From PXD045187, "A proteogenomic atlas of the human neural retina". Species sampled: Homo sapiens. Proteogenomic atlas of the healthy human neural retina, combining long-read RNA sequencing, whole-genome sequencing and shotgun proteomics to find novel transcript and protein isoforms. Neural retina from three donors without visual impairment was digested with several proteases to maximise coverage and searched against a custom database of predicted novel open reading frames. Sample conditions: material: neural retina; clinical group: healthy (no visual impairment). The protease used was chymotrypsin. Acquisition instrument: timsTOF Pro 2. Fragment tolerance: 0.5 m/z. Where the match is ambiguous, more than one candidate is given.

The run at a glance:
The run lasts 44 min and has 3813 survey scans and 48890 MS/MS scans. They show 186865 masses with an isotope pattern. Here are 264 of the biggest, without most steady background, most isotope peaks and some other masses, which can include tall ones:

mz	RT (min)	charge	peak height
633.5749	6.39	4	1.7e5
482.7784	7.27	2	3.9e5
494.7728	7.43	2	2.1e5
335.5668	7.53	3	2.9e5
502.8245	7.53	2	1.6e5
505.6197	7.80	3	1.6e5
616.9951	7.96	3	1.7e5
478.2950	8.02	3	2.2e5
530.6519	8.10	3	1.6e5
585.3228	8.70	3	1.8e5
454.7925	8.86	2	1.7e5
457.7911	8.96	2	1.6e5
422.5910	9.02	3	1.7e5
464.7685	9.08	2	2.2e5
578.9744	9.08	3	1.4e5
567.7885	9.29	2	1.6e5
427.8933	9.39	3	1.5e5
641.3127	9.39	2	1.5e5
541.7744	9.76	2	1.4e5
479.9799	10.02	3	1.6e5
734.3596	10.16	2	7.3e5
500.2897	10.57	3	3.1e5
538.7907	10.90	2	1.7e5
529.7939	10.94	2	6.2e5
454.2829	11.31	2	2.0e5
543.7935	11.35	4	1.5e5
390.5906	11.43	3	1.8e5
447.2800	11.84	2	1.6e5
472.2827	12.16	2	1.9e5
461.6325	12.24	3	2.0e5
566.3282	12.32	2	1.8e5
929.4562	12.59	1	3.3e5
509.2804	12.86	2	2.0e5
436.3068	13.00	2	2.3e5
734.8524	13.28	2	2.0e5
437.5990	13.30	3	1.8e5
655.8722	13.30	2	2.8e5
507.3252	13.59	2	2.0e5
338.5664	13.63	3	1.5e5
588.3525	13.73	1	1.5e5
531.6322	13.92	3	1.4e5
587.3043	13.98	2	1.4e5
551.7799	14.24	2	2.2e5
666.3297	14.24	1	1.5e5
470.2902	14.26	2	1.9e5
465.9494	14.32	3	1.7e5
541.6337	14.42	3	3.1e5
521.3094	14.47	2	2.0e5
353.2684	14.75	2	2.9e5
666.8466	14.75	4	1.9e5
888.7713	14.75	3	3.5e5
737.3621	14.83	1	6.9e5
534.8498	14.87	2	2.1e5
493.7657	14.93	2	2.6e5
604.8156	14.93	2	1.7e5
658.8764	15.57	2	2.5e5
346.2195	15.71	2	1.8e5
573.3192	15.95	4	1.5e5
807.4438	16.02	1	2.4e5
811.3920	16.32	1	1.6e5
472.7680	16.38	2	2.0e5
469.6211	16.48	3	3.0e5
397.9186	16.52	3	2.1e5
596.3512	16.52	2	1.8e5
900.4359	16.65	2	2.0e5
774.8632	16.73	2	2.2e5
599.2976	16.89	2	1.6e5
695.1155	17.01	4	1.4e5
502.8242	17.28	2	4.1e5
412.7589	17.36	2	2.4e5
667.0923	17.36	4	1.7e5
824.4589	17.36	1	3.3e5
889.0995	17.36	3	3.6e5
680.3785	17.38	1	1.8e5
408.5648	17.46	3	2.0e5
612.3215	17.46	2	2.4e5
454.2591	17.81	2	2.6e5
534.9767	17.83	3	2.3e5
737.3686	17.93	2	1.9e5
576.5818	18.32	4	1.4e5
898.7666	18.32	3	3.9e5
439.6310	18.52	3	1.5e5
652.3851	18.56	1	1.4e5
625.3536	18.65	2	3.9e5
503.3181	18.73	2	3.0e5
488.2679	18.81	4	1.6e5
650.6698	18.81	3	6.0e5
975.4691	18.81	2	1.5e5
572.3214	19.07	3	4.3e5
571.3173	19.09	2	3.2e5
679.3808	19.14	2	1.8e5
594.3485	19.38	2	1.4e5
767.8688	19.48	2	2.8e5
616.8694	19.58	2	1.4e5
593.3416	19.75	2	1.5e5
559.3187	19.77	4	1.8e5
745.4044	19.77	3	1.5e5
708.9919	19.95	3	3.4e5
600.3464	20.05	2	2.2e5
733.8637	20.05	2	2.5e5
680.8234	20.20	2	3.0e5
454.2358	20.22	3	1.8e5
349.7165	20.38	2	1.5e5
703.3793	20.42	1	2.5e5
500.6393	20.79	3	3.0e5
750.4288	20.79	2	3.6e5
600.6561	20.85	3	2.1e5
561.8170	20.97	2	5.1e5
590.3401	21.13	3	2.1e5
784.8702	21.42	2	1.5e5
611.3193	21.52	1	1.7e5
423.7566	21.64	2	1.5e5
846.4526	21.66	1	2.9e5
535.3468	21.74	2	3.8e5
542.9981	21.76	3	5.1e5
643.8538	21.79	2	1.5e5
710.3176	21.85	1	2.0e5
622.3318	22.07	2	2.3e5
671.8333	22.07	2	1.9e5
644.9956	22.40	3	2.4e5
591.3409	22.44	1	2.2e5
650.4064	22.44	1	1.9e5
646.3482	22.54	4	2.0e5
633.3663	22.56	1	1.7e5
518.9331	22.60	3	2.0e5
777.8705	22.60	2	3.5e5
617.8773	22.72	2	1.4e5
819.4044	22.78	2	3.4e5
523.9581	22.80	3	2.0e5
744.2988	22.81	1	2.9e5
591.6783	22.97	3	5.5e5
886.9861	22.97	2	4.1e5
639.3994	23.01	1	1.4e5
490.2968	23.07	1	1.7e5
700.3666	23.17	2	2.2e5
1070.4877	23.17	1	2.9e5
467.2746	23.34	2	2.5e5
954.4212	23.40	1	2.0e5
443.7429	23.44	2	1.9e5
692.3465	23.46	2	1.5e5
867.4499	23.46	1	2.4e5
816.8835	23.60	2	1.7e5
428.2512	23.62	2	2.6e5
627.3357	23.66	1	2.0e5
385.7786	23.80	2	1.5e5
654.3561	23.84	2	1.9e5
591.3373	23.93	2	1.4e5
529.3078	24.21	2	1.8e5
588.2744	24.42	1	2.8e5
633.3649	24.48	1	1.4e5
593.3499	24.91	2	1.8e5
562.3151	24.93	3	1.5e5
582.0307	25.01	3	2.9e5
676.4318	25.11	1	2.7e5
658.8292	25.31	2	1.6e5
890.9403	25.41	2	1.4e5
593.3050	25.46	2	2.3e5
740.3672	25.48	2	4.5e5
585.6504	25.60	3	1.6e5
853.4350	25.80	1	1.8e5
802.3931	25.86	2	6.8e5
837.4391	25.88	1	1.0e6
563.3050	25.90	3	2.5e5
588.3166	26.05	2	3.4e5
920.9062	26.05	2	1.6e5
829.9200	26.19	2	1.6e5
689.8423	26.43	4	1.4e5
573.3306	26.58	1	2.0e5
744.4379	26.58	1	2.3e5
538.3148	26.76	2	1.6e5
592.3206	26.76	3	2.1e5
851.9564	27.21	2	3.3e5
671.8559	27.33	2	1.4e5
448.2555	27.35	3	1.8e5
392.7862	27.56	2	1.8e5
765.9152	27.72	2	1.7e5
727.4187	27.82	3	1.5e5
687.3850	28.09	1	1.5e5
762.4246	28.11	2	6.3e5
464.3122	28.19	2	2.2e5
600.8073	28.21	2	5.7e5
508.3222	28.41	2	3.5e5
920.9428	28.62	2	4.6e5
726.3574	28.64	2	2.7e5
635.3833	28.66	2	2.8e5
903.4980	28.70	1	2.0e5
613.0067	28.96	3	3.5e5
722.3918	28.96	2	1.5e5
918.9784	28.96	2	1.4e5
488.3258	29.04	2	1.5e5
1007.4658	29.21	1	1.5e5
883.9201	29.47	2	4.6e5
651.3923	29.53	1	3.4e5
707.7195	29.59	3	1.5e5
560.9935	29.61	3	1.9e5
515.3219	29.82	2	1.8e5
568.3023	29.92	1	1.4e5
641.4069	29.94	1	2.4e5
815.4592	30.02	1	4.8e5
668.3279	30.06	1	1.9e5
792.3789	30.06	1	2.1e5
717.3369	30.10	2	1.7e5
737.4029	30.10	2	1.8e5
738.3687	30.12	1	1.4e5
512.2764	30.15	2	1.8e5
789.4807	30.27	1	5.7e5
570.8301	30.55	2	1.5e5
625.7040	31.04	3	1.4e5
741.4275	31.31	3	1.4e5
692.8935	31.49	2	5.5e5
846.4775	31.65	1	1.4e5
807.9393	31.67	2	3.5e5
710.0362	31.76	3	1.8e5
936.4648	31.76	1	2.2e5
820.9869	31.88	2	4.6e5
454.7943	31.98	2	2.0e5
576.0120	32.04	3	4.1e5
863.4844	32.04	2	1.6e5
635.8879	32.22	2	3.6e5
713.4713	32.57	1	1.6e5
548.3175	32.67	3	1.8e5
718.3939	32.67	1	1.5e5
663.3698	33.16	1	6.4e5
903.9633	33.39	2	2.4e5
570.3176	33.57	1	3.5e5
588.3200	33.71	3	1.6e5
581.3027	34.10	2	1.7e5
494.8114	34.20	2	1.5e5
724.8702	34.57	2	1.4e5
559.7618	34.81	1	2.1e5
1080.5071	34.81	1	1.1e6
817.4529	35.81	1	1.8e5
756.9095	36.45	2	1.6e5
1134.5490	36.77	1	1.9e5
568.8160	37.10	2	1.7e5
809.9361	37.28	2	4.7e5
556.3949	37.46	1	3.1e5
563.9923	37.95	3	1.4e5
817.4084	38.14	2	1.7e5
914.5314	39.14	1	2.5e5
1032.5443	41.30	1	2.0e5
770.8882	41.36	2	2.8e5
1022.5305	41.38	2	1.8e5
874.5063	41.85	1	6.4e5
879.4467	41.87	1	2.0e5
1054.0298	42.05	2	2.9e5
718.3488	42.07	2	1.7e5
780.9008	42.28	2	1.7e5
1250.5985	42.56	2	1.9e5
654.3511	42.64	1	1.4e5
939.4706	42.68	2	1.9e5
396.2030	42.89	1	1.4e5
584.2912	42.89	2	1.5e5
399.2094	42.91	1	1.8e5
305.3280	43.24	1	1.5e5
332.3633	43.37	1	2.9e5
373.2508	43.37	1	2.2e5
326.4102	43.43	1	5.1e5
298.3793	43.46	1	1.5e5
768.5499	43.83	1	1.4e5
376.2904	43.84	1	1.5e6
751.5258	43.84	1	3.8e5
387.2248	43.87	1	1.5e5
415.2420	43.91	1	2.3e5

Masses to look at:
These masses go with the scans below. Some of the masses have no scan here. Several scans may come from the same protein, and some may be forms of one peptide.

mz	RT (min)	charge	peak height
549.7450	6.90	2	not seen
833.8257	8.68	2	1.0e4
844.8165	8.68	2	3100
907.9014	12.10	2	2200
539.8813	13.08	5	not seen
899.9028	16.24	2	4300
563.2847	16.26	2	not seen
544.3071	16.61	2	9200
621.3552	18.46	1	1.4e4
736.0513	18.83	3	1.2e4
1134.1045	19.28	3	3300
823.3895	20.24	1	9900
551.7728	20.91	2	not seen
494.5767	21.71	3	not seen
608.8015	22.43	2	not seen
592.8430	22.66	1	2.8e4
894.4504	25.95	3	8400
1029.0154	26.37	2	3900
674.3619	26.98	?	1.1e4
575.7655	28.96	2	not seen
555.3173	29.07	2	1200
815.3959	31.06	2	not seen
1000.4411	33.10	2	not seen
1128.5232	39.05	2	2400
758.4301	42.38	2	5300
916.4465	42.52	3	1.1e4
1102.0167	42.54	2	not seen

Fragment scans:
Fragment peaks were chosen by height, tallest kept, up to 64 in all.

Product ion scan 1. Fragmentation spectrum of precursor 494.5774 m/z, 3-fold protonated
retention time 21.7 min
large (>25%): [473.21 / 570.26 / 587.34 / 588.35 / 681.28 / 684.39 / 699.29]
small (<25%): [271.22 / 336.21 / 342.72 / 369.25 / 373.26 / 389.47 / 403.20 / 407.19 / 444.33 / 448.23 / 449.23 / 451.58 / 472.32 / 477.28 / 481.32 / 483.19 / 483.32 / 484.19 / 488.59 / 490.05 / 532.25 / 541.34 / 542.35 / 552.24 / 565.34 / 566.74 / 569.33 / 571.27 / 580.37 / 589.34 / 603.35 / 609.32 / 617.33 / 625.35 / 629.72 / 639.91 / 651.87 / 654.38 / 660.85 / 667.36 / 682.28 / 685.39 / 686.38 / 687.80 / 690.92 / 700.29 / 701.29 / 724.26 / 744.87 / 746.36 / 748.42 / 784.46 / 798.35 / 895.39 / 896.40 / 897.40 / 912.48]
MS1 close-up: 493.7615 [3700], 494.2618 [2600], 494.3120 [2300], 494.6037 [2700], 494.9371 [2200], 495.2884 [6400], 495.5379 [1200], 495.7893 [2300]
Match: KMIVDPVEPHGEM
Estimated probability: 90%
Annotation: y3 (336.21), y4 (473.21), y5 (570.26), y6 (699.29), y7 (798.35), y8 (895.39), b3 (373.26), b4 (472.32), b5 (587.34), b6 (684.39), b6^2 (342.72), b8 (912.48), y5-18 (552.24), y6-18 (681.28), b5-18 (569.33), y5+i (571.27), b5+i (588.35), y6-18+i (682.28), b6+i (685.39), y6+i (700.29)

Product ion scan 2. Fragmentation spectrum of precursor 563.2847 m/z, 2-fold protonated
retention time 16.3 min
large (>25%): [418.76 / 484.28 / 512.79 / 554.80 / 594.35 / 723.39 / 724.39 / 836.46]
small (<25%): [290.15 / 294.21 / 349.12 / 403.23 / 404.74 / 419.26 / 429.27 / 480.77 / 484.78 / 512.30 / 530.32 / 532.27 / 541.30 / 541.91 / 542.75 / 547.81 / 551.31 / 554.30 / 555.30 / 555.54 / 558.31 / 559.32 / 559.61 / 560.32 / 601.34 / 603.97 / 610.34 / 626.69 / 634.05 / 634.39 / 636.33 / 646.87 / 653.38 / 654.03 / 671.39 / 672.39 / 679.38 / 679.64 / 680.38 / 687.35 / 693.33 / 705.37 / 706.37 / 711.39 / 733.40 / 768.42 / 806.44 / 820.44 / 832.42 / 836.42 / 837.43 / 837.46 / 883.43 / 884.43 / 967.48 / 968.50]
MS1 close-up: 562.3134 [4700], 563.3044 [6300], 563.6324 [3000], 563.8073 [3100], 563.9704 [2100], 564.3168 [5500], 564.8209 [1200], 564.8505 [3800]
Match: TGMLEDGKKF
Estimated probability: 99%
Annotation: y2 (294.21), y5 (594.35), y6 (723.39), y7 (836.46), y7^2 (418.76), y8 (967.48), y8^2 (484.28), y9^2 (512.79), b3 (290.15), b4 (403.23), b5 (532.27), b8 (832.42), y6-18 (705.37), parent-18^2 (554.30), y6+i (724.39), y7+i (837.43)

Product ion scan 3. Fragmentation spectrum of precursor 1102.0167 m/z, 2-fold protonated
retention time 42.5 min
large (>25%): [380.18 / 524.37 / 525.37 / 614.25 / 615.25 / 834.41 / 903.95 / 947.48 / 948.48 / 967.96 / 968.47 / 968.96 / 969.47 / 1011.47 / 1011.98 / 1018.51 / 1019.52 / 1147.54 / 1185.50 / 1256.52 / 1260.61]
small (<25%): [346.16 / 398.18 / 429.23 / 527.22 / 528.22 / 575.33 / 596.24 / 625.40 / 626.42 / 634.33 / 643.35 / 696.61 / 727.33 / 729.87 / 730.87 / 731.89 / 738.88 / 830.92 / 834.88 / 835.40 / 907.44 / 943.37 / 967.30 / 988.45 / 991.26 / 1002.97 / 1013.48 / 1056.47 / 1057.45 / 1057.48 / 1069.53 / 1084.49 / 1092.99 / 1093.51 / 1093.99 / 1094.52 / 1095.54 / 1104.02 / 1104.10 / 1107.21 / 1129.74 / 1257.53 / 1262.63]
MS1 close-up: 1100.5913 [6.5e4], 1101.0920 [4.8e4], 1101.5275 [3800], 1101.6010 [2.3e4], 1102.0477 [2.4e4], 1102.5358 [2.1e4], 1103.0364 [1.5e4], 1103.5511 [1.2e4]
Match: AKTAFDEAIAELDTLSEESY
Estimated probability: 99%
Annotation: y3 (398.18), y4 (527.22), y5 (614.25), y6 (727.33), y8 (943.37), y9 (1056.47), y10 (1185.50), y11 (1256.52), b6 (634.33), b8 (834.41), b9 (947.48), b10 (1018.51), b11 (1147.54), b12 (1260.61), b18^2 (967.96), b19^2 (1011.47), y3-18 (380.18), y5-18 (596.24), parent-18^2 (1092.99), y5+i (615.25), b9+i (948.48), y11+i (1257.53)

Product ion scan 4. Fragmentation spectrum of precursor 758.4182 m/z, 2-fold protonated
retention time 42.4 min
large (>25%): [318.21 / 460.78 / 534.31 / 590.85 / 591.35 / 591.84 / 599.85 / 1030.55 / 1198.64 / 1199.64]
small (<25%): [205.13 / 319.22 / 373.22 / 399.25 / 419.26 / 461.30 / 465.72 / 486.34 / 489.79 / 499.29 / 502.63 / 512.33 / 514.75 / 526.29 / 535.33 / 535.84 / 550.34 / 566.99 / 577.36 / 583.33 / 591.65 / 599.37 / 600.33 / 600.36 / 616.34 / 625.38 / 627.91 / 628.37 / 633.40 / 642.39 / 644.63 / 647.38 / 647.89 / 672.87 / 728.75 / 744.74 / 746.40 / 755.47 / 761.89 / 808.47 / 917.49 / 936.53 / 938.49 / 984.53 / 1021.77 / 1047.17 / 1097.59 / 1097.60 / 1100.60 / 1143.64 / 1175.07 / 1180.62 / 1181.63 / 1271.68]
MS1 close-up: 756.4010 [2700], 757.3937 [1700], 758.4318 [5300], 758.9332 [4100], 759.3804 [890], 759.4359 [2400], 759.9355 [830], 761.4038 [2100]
Match: IMQLLRDNLTLW
Estimated probability: 99%
Annotation: y1 (205.13), y2 (318.21), y3 (419.26), y7 (917.49), y8 (1030.55), y9 (1143.64), y10 (1271.68), b3 (373.22), b4 (486.34), b5 (599.37), b6 (755.47), b8 (984.53), b9 (1097.60), b10 (1198.64), b10^2 (599.85), y5-18 (628.37), b10-18 (1180.62), b10-18^2 (590.85), b10+i (1199.64)

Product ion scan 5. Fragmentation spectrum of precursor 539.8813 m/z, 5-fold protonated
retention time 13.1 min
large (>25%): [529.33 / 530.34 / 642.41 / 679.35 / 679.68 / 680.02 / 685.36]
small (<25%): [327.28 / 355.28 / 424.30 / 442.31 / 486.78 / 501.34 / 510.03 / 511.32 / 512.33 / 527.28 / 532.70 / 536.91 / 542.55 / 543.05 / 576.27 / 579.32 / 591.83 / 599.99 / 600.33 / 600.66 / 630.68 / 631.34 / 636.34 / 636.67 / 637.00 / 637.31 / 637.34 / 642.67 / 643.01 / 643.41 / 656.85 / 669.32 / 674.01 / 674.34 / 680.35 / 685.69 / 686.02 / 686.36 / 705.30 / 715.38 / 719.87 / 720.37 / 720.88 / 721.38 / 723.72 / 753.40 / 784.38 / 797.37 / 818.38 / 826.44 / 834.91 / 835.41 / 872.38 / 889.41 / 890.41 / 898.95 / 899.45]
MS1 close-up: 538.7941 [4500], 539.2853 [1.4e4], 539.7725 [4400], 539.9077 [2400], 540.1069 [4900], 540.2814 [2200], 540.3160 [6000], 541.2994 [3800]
Match: RVVSSIEQKTEGAEKKQQMAREY
Estimated probability: 99%
Annotation: y5 (669.32), y6 (797.37), y12^2 (719.87), y13^2 (784.38), y14^2 (834.91), y15^2 (898.95), y17^3 (685.36), b3 (355.28), b4 (442.31), b5 (529.33), b6 (642.41), b8 (899.45), b4-18 (424.30), b5-18 (511.32), b7-18 (753.40), a3 (327.28), b5+i (530.34)

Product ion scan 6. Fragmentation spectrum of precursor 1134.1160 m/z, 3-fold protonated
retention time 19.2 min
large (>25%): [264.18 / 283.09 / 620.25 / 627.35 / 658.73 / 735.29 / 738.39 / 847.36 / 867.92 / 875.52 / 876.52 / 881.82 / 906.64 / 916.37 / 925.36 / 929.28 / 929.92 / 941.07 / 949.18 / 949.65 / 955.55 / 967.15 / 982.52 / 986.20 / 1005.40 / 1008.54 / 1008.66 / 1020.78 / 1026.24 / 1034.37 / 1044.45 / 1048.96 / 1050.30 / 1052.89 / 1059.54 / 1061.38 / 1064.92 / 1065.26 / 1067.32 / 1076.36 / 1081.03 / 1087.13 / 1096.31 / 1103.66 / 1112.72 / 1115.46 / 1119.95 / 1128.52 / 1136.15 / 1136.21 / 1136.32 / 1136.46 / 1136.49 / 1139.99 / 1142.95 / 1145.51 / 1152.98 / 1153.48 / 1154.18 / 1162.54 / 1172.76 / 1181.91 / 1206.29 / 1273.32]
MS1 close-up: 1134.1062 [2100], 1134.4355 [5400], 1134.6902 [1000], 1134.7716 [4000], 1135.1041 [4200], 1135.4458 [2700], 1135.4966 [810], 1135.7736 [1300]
Match: M(ox)RDSGSKAATDAQDANQC(cam)C(cam)TSC(cam)EDNAPATSY at M+2
Estimated probability: 55%
Annotation: b21^2 or b11 (1136.32)

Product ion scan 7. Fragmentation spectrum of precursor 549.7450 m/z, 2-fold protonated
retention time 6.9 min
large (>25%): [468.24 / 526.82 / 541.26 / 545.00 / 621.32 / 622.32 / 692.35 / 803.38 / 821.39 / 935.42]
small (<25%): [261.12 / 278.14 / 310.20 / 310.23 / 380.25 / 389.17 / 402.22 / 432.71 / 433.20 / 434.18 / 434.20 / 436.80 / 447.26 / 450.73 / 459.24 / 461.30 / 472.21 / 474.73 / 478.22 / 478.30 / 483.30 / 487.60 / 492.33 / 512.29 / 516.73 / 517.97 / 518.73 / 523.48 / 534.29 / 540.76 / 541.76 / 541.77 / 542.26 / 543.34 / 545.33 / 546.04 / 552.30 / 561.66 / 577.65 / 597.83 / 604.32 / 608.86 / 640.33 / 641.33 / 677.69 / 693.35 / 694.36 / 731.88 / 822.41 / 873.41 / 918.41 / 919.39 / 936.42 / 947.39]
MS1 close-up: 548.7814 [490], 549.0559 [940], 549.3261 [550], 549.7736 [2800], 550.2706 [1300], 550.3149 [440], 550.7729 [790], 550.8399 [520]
Match: YNEASSHKY
Estimated probability: 99%
Annotation: y2 (310.23), y3 (447.26), y4 (534.29), y5 (621.32), y6 (692.35), y7 (821.39), y8 (935.42), y8^2 (468.24), b2 (278.14), b4 (478.30), y5-17 (604.32), y7-18 (803.38), y8-17 (918.41), b2-17 (261.12), b3-18 (389.17), parent-18^2 (540.76), y6+i (693.35), y7+i (822.41), y8-17+i (919.39), y8+i (936.42)

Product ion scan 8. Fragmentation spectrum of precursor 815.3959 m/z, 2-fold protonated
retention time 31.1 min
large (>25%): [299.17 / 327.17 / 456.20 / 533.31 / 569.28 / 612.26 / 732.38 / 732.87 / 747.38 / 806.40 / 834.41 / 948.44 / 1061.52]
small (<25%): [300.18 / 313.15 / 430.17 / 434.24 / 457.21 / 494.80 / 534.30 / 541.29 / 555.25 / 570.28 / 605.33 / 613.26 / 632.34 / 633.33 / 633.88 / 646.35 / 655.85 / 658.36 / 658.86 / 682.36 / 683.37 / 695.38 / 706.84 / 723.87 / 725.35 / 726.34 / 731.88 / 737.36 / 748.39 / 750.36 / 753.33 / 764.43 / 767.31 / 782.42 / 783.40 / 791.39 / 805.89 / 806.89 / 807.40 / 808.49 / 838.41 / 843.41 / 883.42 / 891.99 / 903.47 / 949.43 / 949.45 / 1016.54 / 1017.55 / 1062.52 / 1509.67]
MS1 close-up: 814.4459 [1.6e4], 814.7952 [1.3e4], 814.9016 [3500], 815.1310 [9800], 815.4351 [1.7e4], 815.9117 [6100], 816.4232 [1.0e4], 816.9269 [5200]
Match: YYEILNSPEKACSL
Estimated probability: 90%
Annotation: y7 (747.38), y8 (834.41), y9 (948.44), y10 (1061.52), b2 (327.17), b3 (456.20), b4 (569.28), b5 (682.36), b7 (883.42), y6-18 (632.34), y6-17 (633.33), a2 (299.17), a4 (541.29), parent-18^2 (806.40), b3+i (457.21), y7+i (748.39), y9+i (949.43), y10+i (1062.52)

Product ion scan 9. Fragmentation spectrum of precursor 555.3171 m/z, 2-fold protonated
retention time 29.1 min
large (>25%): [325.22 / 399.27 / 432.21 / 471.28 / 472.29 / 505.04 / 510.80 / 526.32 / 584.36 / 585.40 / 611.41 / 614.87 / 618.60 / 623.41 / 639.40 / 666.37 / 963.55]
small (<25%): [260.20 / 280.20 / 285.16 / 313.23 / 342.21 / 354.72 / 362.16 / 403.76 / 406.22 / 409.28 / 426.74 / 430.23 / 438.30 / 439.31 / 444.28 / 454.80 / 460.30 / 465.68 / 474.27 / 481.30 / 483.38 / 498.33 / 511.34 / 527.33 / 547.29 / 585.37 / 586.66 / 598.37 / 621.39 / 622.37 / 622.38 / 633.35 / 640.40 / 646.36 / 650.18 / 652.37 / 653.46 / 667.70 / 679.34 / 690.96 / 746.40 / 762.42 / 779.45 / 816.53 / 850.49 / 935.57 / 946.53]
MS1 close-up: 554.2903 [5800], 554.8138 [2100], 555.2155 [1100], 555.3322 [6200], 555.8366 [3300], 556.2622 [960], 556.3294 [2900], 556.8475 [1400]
Match: unassigned

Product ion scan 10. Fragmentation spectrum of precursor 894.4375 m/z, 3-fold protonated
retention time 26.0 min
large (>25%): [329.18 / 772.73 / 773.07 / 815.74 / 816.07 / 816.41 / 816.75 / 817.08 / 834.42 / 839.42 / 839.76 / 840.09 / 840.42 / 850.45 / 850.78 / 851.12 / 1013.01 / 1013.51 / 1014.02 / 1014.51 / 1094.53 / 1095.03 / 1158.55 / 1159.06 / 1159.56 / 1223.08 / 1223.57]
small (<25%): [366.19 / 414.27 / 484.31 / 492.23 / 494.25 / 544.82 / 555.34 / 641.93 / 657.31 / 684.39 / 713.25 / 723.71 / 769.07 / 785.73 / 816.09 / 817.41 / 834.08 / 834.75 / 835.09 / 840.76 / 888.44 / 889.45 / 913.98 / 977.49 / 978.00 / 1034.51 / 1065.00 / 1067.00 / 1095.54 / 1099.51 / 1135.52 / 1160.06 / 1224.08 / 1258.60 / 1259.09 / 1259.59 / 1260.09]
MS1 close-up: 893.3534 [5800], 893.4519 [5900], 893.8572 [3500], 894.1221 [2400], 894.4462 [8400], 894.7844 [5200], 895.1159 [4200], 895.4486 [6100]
Match: LAEVAAGDDKKGIVDQSQQAYQEAF
Estimated probability: 90%
Annotation: y3 (366.19), y4 (494.25), y5 (657.31), y20^2 (1099.51), y21^2 (1135.52), b5 (484.31), b6 (555.34), b14^2 (684.39), b19^2 (977.49), b20^2 (1013.51), b21^2 (1095.03), b22^2 (1159.06), b22^3 (772.73), b23^2 (1223.57), b23^3 (816.07), b24^2 (1258.60), b24^3 (839.76), parent-18^3 (888.44)

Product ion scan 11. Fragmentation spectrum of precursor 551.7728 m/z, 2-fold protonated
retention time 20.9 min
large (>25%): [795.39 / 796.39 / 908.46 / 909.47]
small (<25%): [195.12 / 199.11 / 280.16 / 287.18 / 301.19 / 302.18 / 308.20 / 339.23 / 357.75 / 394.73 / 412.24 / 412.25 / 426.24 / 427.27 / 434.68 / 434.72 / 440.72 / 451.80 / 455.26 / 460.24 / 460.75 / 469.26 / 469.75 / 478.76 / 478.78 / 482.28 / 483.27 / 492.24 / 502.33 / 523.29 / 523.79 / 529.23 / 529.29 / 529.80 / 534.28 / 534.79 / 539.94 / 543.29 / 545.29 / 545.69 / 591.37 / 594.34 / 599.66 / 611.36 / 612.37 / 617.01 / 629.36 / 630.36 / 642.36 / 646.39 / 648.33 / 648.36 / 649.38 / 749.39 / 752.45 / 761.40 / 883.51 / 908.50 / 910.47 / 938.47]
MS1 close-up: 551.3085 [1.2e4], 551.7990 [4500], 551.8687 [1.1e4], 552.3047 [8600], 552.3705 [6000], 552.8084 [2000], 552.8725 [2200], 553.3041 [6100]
Match: GHLFRPDNF
Estimated probability: 99%
Annotation: y4 (492.24), y5 (648.33), y6 (795.39), y7 (908.46), y8^2 (523.29), b2 (195.12), b3 (308.20), b4 (455.26), b5 (611.36), b7^2 (412.24), b8^2 (469.26), b5-17 (594.34), a4 (427.27), y6+i (796.39)

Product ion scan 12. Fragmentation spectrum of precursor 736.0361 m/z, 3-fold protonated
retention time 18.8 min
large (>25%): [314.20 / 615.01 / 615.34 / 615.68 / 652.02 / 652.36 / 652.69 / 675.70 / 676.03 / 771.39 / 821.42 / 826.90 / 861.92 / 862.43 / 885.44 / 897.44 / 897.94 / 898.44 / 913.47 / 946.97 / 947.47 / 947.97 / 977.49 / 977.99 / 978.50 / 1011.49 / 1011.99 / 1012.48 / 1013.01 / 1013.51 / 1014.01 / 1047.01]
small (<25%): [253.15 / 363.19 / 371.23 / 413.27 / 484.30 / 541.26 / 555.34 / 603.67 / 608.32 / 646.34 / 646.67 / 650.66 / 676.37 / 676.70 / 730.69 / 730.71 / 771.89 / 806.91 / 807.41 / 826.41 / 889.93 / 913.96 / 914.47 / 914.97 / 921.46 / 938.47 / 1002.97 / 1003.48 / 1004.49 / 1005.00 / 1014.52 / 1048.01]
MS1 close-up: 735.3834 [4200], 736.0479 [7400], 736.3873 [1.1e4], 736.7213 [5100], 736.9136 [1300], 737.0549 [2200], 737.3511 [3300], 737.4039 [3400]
Relative to scan 10, the neutral mass is about 475.20 Da lighter. Shared peaks include that scan's b5, b6, b19^2 and b20^2. Shifted by that mass, divided by the ion's charge: scan 10's y20^2 to 861.92 (y16^2 here), y21^2 to 897.44 (y17^2 here).
Match: LAEVAAGDDKKGIVDQSQQAY
Estimated probability: 99%
Annotation: y2 (253.15), y8 (938.47), y15^2 (826.41), y16^2 (861.92), y17^2 (897.44), y18^2 (946.97), y19^2 (1011.49), y20^2 (1047.01), b3 (314.20), b4 (413.27), b5 (484.30), b6 (555.34), b18^2 (913.47), b19^2 (977.49), b19^3 (652.36), b20^2 (1013.51), y3-18 (363.19), y7-18 (821.42), y8-17 (921.46)

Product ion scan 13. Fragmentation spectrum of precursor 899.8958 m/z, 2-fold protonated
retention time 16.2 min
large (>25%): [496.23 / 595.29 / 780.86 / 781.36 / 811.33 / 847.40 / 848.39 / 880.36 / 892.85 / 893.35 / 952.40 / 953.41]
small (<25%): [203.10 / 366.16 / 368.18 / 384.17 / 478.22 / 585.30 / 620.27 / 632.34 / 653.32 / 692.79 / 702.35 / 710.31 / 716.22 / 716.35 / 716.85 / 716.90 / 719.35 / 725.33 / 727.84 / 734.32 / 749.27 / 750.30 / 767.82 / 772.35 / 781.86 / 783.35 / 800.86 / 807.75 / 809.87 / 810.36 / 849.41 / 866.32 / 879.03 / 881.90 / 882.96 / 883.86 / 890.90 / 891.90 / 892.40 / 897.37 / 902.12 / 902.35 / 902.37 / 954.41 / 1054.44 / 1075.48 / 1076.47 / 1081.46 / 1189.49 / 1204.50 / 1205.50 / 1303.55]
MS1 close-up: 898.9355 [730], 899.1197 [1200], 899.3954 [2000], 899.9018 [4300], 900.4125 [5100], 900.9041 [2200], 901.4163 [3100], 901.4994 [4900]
Match: SKQGSGSSQPMEVQEGY
Estimated probability: 99%
Annotation: y3 (368.18), y4 (496.23), y5 (595.29), y8 (952.40), b7 (632.34), b8 (719.35), b9 (847.40), b11 (1075.48), b12 (1204.50), b13 (1303.55), b14^2 (716.35), b15^2 (780.86), y4-18 (478.22), b4-17 (384.17), b8-17 (702.35), parent-18^2 (890.90), b9+i (848.39), y8+i (953.41), b11+i (1076.47), b12+i (1205.50)

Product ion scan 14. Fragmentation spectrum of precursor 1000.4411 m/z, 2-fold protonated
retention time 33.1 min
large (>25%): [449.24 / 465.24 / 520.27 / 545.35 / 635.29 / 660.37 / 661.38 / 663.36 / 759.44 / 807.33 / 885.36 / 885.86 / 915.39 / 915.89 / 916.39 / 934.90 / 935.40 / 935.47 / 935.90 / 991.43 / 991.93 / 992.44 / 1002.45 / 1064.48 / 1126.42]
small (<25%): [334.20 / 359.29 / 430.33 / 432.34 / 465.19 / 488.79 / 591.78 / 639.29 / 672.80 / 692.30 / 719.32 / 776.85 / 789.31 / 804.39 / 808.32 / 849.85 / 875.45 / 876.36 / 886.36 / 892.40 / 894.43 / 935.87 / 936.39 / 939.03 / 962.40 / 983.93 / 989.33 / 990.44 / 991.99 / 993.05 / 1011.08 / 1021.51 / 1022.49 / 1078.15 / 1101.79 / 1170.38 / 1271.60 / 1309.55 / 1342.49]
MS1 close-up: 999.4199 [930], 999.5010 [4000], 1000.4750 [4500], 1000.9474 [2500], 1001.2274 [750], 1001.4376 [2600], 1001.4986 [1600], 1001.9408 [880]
Match: GIYDADGDGDFDVDDAKVL
Estimated probability: 99%
Annotation: y3 (359.29), y4 (430.33), y5 (545.35), y6 (660.37), y7 (759.44), y9 (1021.51), y17^2 (915.39), b3 (334.20), b4 (449.24), b5 (520.27), b6 (635.29), b7 (692.30), b8 (807.33), b11 (1126.42), b17^2 (885.36), b18^2 (934.90), b8-18 (789.31), parent-18^2 (991.43), b8+i (808.32), y9+i (1022.49)

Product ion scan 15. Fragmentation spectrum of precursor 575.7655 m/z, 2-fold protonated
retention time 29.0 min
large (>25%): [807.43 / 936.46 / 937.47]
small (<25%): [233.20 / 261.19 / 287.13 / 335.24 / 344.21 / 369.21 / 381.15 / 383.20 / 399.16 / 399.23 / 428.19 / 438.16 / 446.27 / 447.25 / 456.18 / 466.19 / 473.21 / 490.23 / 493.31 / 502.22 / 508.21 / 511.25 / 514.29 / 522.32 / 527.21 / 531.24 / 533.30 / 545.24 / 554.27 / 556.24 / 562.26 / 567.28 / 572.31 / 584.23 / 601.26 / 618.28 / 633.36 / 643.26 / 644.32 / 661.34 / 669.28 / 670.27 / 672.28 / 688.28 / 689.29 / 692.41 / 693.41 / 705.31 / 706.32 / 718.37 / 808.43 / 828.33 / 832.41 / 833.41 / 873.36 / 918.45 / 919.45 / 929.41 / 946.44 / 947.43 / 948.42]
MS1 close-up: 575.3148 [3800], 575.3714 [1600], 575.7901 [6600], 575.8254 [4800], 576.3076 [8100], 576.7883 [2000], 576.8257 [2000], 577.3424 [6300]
Match: IFGQSGAGNNW
Estimated probability: 99%
Annotation: y4 (490.23), y6 (618.28), y7 (705.31), b2 (261.19), b4 (446.27), b5 (533.30), b7 (661.34), b8 (718.37), b9 (832.41), b10 (946.44), y4-17 (473.21), y6-17 (601.26), y7-17 (688.28), y9-17 (873.36), b4-18 (428.19), b6-18 (572.31), b7-18 (643.26), b7-17 (644.32), b10-17 (929.41), a2 (233.20), a6 (562.26), a7 (633.36), a10 (918.45), b4+i (447.25)

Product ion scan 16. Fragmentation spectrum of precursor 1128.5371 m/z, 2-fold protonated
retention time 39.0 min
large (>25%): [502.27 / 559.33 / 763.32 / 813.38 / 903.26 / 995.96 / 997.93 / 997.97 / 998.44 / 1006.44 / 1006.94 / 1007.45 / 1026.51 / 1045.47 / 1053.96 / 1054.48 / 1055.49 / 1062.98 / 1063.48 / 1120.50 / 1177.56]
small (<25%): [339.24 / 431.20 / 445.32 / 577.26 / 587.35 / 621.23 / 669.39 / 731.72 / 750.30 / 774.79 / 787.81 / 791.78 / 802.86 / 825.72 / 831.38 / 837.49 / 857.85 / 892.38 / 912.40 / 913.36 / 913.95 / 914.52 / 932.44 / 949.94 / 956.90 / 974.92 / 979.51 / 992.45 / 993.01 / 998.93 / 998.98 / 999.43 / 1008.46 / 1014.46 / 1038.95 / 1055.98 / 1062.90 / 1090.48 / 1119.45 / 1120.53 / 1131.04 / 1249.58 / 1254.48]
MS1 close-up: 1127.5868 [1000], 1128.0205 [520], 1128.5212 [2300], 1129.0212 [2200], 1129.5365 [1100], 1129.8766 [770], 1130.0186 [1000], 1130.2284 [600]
Match: EVKSTNGDTFLGGEDFDQALL
Estimated probability: 85%
Annotation: y5 (559.33), y11 (1177.56), y19^2 (1014.46), b8 (831.38), b9 (932.44), b12 (1249.58), b19^2 (1006.44), b20^2 (1062.98), b3-18 (339.24), b8-18 (813.38), parent-18^2 (1119.45), parent-17^2 (1120.50)

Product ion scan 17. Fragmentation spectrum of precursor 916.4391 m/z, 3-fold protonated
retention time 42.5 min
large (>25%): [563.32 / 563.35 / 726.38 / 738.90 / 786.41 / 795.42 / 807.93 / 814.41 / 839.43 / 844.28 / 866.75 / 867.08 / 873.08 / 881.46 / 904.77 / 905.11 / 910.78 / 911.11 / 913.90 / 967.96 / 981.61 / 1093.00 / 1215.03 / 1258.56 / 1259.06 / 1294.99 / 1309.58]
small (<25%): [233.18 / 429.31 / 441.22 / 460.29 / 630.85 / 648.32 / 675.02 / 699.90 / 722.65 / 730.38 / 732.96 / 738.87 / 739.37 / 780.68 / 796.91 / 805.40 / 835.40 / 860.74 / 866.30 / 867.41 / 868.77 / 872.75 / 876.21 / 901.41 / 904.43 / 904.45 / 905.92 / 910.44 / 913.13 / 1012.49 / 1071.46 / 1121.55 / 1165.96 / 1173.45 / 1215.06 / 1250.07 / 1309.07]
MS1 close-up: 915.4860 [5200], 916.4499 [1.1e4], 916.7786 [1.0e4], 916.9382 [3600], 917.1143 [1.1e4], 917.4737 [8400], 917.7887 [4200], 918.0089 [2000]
Match: AKTAFDEAIAELDTLSEESYKDSTL
Estimated probability: 90%
Annotation: y2 (233.18), y5 (563.35), y6 (726.38), y9 (1071.46), y16^2 (901.41), b12^2 (630.85), b14^2 (738.90), b15^2 (795.42), b18^2 (967.96), b20^2 (1093.00), b23^2 (1258.56), b24^2 (1309.07), b24^3 (873.08), b15-18^2 (786.41), b22^2 or y22-18^2 (1215.03), parent-18^3 (910.78)

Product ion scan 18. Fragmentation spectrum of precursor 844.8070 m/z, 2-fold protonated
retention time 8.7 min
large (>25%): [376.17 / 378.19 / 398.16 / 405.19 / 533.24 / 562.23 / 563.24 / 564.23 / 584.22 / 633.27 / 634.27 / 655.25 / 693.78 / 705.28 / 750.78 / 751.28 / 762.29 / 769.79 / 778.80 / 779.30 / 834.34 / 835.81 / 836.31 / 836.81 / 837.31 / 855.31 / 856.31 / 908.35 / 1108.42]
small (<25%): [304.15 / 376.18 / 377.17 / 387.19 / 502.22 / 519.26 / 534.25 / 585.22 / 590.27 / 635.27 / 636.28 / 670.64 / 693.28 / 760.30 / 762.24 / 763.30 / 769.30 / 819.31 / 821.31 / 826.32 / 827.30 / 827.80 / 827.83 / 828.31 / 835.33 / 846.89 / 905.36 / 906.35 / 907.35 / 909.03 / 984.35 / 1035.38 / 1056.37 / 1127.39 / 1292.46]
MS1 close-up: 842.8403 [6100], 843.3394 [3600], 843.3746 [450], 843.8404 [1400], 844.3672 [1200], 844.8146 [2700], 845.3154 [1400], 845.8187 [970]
Match: TSDTQGDEAEAGEGGEN plus a sodium ion in place of a proton (+21.982 Da), site not determined
Estimated probability: 90%
Annotation: y4 (376.17), y6 (562.23), y7 (633.27), y9 (855.31), y10 (984.35), b3 (304.15), b4 (405.19), b5 (533.24), b6 (590.27), b7 (705.28), b8 (834.34), b9 (905.36), b10 (1056.37), b11 (1127.39), b4-18 (387.19), parent-18^2 (835.81), b5+i (534.25), y6+i (563.24), b8+i (835.33)

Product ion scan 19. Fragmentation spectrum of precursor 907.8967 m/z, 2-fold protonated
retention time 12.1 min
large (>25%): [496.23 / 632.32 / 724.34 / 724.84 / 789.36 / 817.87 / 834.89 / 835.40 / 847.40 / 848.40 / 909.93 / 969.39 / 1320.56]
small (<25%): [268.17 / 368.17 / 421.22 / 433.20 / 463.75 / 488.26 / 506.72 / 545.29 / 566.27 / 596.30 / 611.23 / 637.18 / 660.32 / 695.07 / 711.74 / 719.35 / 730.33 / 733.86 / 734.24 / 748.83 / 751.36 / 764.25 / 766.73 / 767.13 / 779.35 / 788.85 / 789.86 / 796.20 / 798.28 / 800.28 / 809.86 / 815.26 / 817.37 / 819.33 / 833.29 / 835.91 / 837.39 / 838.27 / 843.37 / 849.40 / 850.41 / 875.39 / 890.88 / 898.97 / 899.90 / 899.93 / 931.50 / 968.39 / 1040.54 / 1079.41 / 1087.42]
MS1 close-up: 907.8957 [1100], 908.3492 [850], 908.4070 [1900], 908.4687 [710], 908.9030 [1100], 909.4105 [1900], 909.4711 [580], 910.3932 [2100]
Relative to scan 13, the neutral mass is about 16.00 Da heavier. Recurring here: scan 13's b7, b8, b9, y3 and y4. Moved by the same mass: that scan's y8 to 968.39.
Match: SKQGSGSSQPM(ox)EVQEGY
Estimated probability: 99%
Annotation: y3 (368.17), y4 (496.23), y6 (724.34), y8 (968.39), b5 (488.26), b6 (545.29), b7 (632.32), b8 (719.35), b9 (847.40), y9-17 (1079.41), parent-18^2 (898.97), b9+i (848.40)

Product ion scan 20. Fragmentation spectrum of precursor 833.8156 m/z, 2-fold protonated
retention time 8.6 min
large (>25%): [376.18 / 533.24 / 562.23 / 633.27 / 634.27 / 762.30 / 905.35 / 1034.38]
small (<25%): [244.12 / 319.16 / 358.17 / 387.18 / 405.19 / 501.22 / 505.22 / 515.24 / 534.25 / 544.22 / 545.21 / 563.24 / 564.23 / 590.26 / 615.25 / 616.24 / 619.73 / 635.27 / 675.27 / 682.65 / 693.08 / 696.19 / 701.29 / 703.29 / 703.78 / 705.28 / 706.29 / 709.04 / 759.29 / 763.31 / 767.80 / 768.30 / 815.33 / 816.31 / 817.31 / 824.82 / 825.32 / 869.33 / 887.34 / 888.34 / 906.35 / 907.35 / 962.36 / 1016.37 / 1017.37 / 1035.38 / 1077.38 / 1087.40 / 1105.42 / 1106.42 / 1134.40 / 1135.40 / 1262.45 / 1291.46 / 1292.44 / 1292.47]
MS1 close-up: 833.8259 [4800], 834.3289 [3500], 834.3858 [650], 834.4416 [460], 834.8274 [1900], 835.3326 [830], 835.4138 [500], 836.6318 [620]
Against scan 18, this peptide measures about 21.98 Da lighter. Shared peaks include scan 18's b4, b5, b6, b7, b9, y4, y6 and y7. Moved by the same mass: scan 18's b10 to 1034.38, b11 to 1105.42, y10 to 962.36.
Match: TSDTQGDEAEAGEGGEN
Estimated probability: 99%
Annotation: y3 (319.16), y4 (376.18), y5 (505.22), y6 (562.23), y7 (633.27), y8 (762.30), y10 (962.36), y11 (1077.38), y12 (1134.40), y13 (1262.45), b4 (405.19), b5 (533.24), b6 (590.26), b7 (705.28), b9 (905.35), b10 (1034.38), b11 (1105.42), b13 (1291.46), y2-18 (244.12), y4-18 (358.17), y6-18 (544.22), y6-17 (545.21), y7-18 (615.25), y9-18 (815.33), b4-18 (387.18), b5-18 (515.24), b8-17 (817.31), b9-18 (887.34), b10-18 (1016.37), b11-18 (1087.40), b8-18 or y9-17 (816.31), parent-18^2 (824.82), b5+i (534.25), y6+i (563.24), y7+i (634.27), b7+i (706.29), y8+i (763.31), b9+i (906.35), b10+i (1035.38), y12+i (1135.40), b13+i (1292.44)

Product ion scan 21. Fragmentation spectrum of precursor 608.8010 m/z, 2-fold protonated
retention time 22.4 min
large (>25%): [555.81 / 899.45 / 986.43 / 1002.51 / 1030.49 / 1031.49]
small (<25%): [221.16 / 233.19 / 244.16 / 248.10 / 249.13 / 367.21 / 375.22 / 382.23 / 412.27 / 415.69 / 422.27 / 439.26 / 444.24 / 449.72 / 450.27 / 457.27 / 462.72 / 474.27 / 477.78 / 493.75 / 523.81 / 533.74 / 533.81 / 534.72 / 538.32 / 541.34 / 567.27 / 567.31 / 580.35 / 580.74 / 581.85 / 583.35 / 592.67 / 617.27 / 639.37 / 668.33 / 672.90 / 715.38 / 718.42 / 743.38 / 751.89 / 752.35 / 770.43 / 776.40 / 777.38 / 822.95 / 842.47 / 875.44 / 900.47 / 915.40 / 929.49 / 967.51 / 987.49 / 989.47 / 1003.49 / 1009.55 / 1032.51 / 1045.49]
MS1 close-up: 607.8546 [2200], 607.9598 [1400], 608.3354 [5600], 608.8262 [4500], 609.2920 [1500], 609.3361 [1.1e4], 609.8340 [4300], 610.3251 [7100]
Match: TADGERLVGMPA
Estimated probability: 99%
Annotation: y4 (375.22), y9 (929.49), b8 (842.47), b9 (899.45), b10 (1030.49), a10 (1002.51), y5 or b5 (474.27), y7 or b7 (743.38), b9+i (900.47)

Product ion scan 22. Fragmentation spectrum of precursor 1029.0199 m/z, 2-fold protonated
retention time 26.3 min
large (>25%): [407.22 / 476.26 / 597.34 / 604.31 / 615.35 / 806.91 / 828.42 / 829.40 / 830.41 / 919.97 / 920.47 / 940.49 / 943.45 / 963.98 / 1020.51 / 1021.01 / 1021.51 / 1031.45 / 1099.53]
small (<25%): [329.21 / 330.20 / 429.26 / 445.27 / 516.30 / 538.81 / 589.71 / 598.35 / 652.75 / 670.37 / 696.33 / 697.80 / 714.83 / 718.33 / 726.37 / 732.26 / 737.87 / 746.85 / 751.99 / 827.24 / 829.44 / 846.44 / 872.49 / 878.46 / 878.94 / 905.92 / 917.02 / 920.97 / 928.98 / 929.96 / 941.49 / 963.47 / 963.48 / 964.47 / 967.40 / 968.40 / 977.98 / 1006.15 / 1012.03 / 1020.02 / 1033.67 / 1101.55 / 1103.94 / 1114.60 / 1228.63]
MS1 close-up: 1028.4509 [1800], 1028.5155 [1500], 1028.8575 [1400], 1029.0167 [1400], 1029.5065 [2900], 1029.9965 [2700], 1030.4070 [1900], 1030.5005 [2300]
Match: TVEVSVETIRNPQQQESL
Estimated probability: 90%
Annotation: y4 (476.26), y5 (604.31), y6 (732.26), y7 (829.40), y8 (943.45), y9 (1099.53), y16^2 (928.98), b3 (330.20), b4 (429.26), b5 (516.30), b6 (615.35), b10 (1114.60), b11 (1228.63), b6-18 (597.34), b7-18 (726.37), b9-18 (940.49), b16^2 or y16-18^2 (919.97), parent-18^2 (1020.51), parent-17^2 (1021.01), b9-18+i (941.49)

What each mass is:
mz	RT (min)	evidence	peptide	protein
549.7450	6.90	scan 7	YNEASSHKY	TUBB3
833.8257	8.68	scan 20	TSDTQGDEAEAGEGGEN	YWHAZ
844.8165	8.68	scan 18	TSDTQGDEAEAGEGGEN plus a sodium ion in place of a proton (+21.982 Da), site not determined	YWHAZ
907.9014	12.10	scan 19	SKQGSGSSQPM(ox)EVQEGY	TRIM28
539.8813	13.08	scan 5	RVVSSIEQKTEGAEKKQQMAREY	YWHAZ
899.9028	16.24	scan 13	SKQGSGSSQPMEVQEGY	TRIM28
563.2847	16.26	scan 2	TGMLEDGKKF	FKBP1A (or a close relative)
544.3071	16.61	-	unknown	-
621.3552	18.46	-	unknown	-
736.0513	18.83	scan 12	LAEVAAGDDKKGIVDQSQQAY	YWHAZ
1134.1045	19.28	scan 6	M(ox)RDSGSKAATDAQDANQC(cam)C(cam)TSC(cam)EDNAPATSY at M+2 (uncertain)	TRIM28, if the peptide is right
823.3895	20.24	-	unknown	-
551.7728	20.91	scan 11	GHLFRPDNF	TUBB3
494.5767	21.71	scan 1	KMIVDPVEPHGEM	TRIM28
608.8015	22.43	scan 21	TADGERLVGMPA	HSPA9
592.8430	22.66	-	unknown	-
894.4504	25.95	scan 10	LAEVAAGDDKKGIVDQSQQAYQEAF	YWHAZ
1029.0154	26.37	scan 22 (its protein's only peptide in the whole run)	TVEVSVETIRNPQQQESL	BAG2 (rests on one peptide)
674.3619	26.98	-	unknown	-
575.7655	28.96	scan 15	IFGQSGAGNNW	TUBB3
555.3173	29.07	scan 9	unknown	-
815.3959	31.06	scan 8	YYEILNSPEKACSL	YWHAZ (or a close relative)
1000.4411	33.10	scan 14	GIYDADGDGDFDVDDAKVL	ASPH (or a close relative)
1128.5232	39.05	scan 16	EVKSTNGDTFLGGEDFDQALL	HSPA9
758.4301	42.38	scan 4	IMQLLRDNLTLW	YWHAZ (or a close relative)
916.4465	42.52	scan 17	AKTAFDEAIAELDTLSEESYKDSTL	YWHAZ
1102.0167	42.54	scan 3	AKTAFDEAIAELDTLSEESY	YWHAZ

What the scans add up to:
- Scans 1, 13 and 19: 2 peptides of Transcription intermediary factor 1-beta (TRIM28, Q13263). These scans cover residues 377-389 and 433-449 of its 835 residues. Scan 6 may belong here too.
- Scans 3, 4, 5, 8, 10, 12, 17, 18 and 20: 8 peptides of 14-3-3 protein zeta/delta (YWHAZ, P63104). These scans cover residues 60-82, 129-153 and 178-245 of its 245 residues. 2 of the peptides could also come from a close relative.
- Scans 7, 11 and 15: 3 peptides of Tubulin beta-3 chain (TUBB3, Q13509). These scans cover residues 51-59 and 82-101 of its 450 residues.
- Scans 16 and 21: 2 peptides of Stress-70 protein, mitochondrial (HSPA9, P38646). These scans cover residues 94-105 and 263-283 of its 679 residues.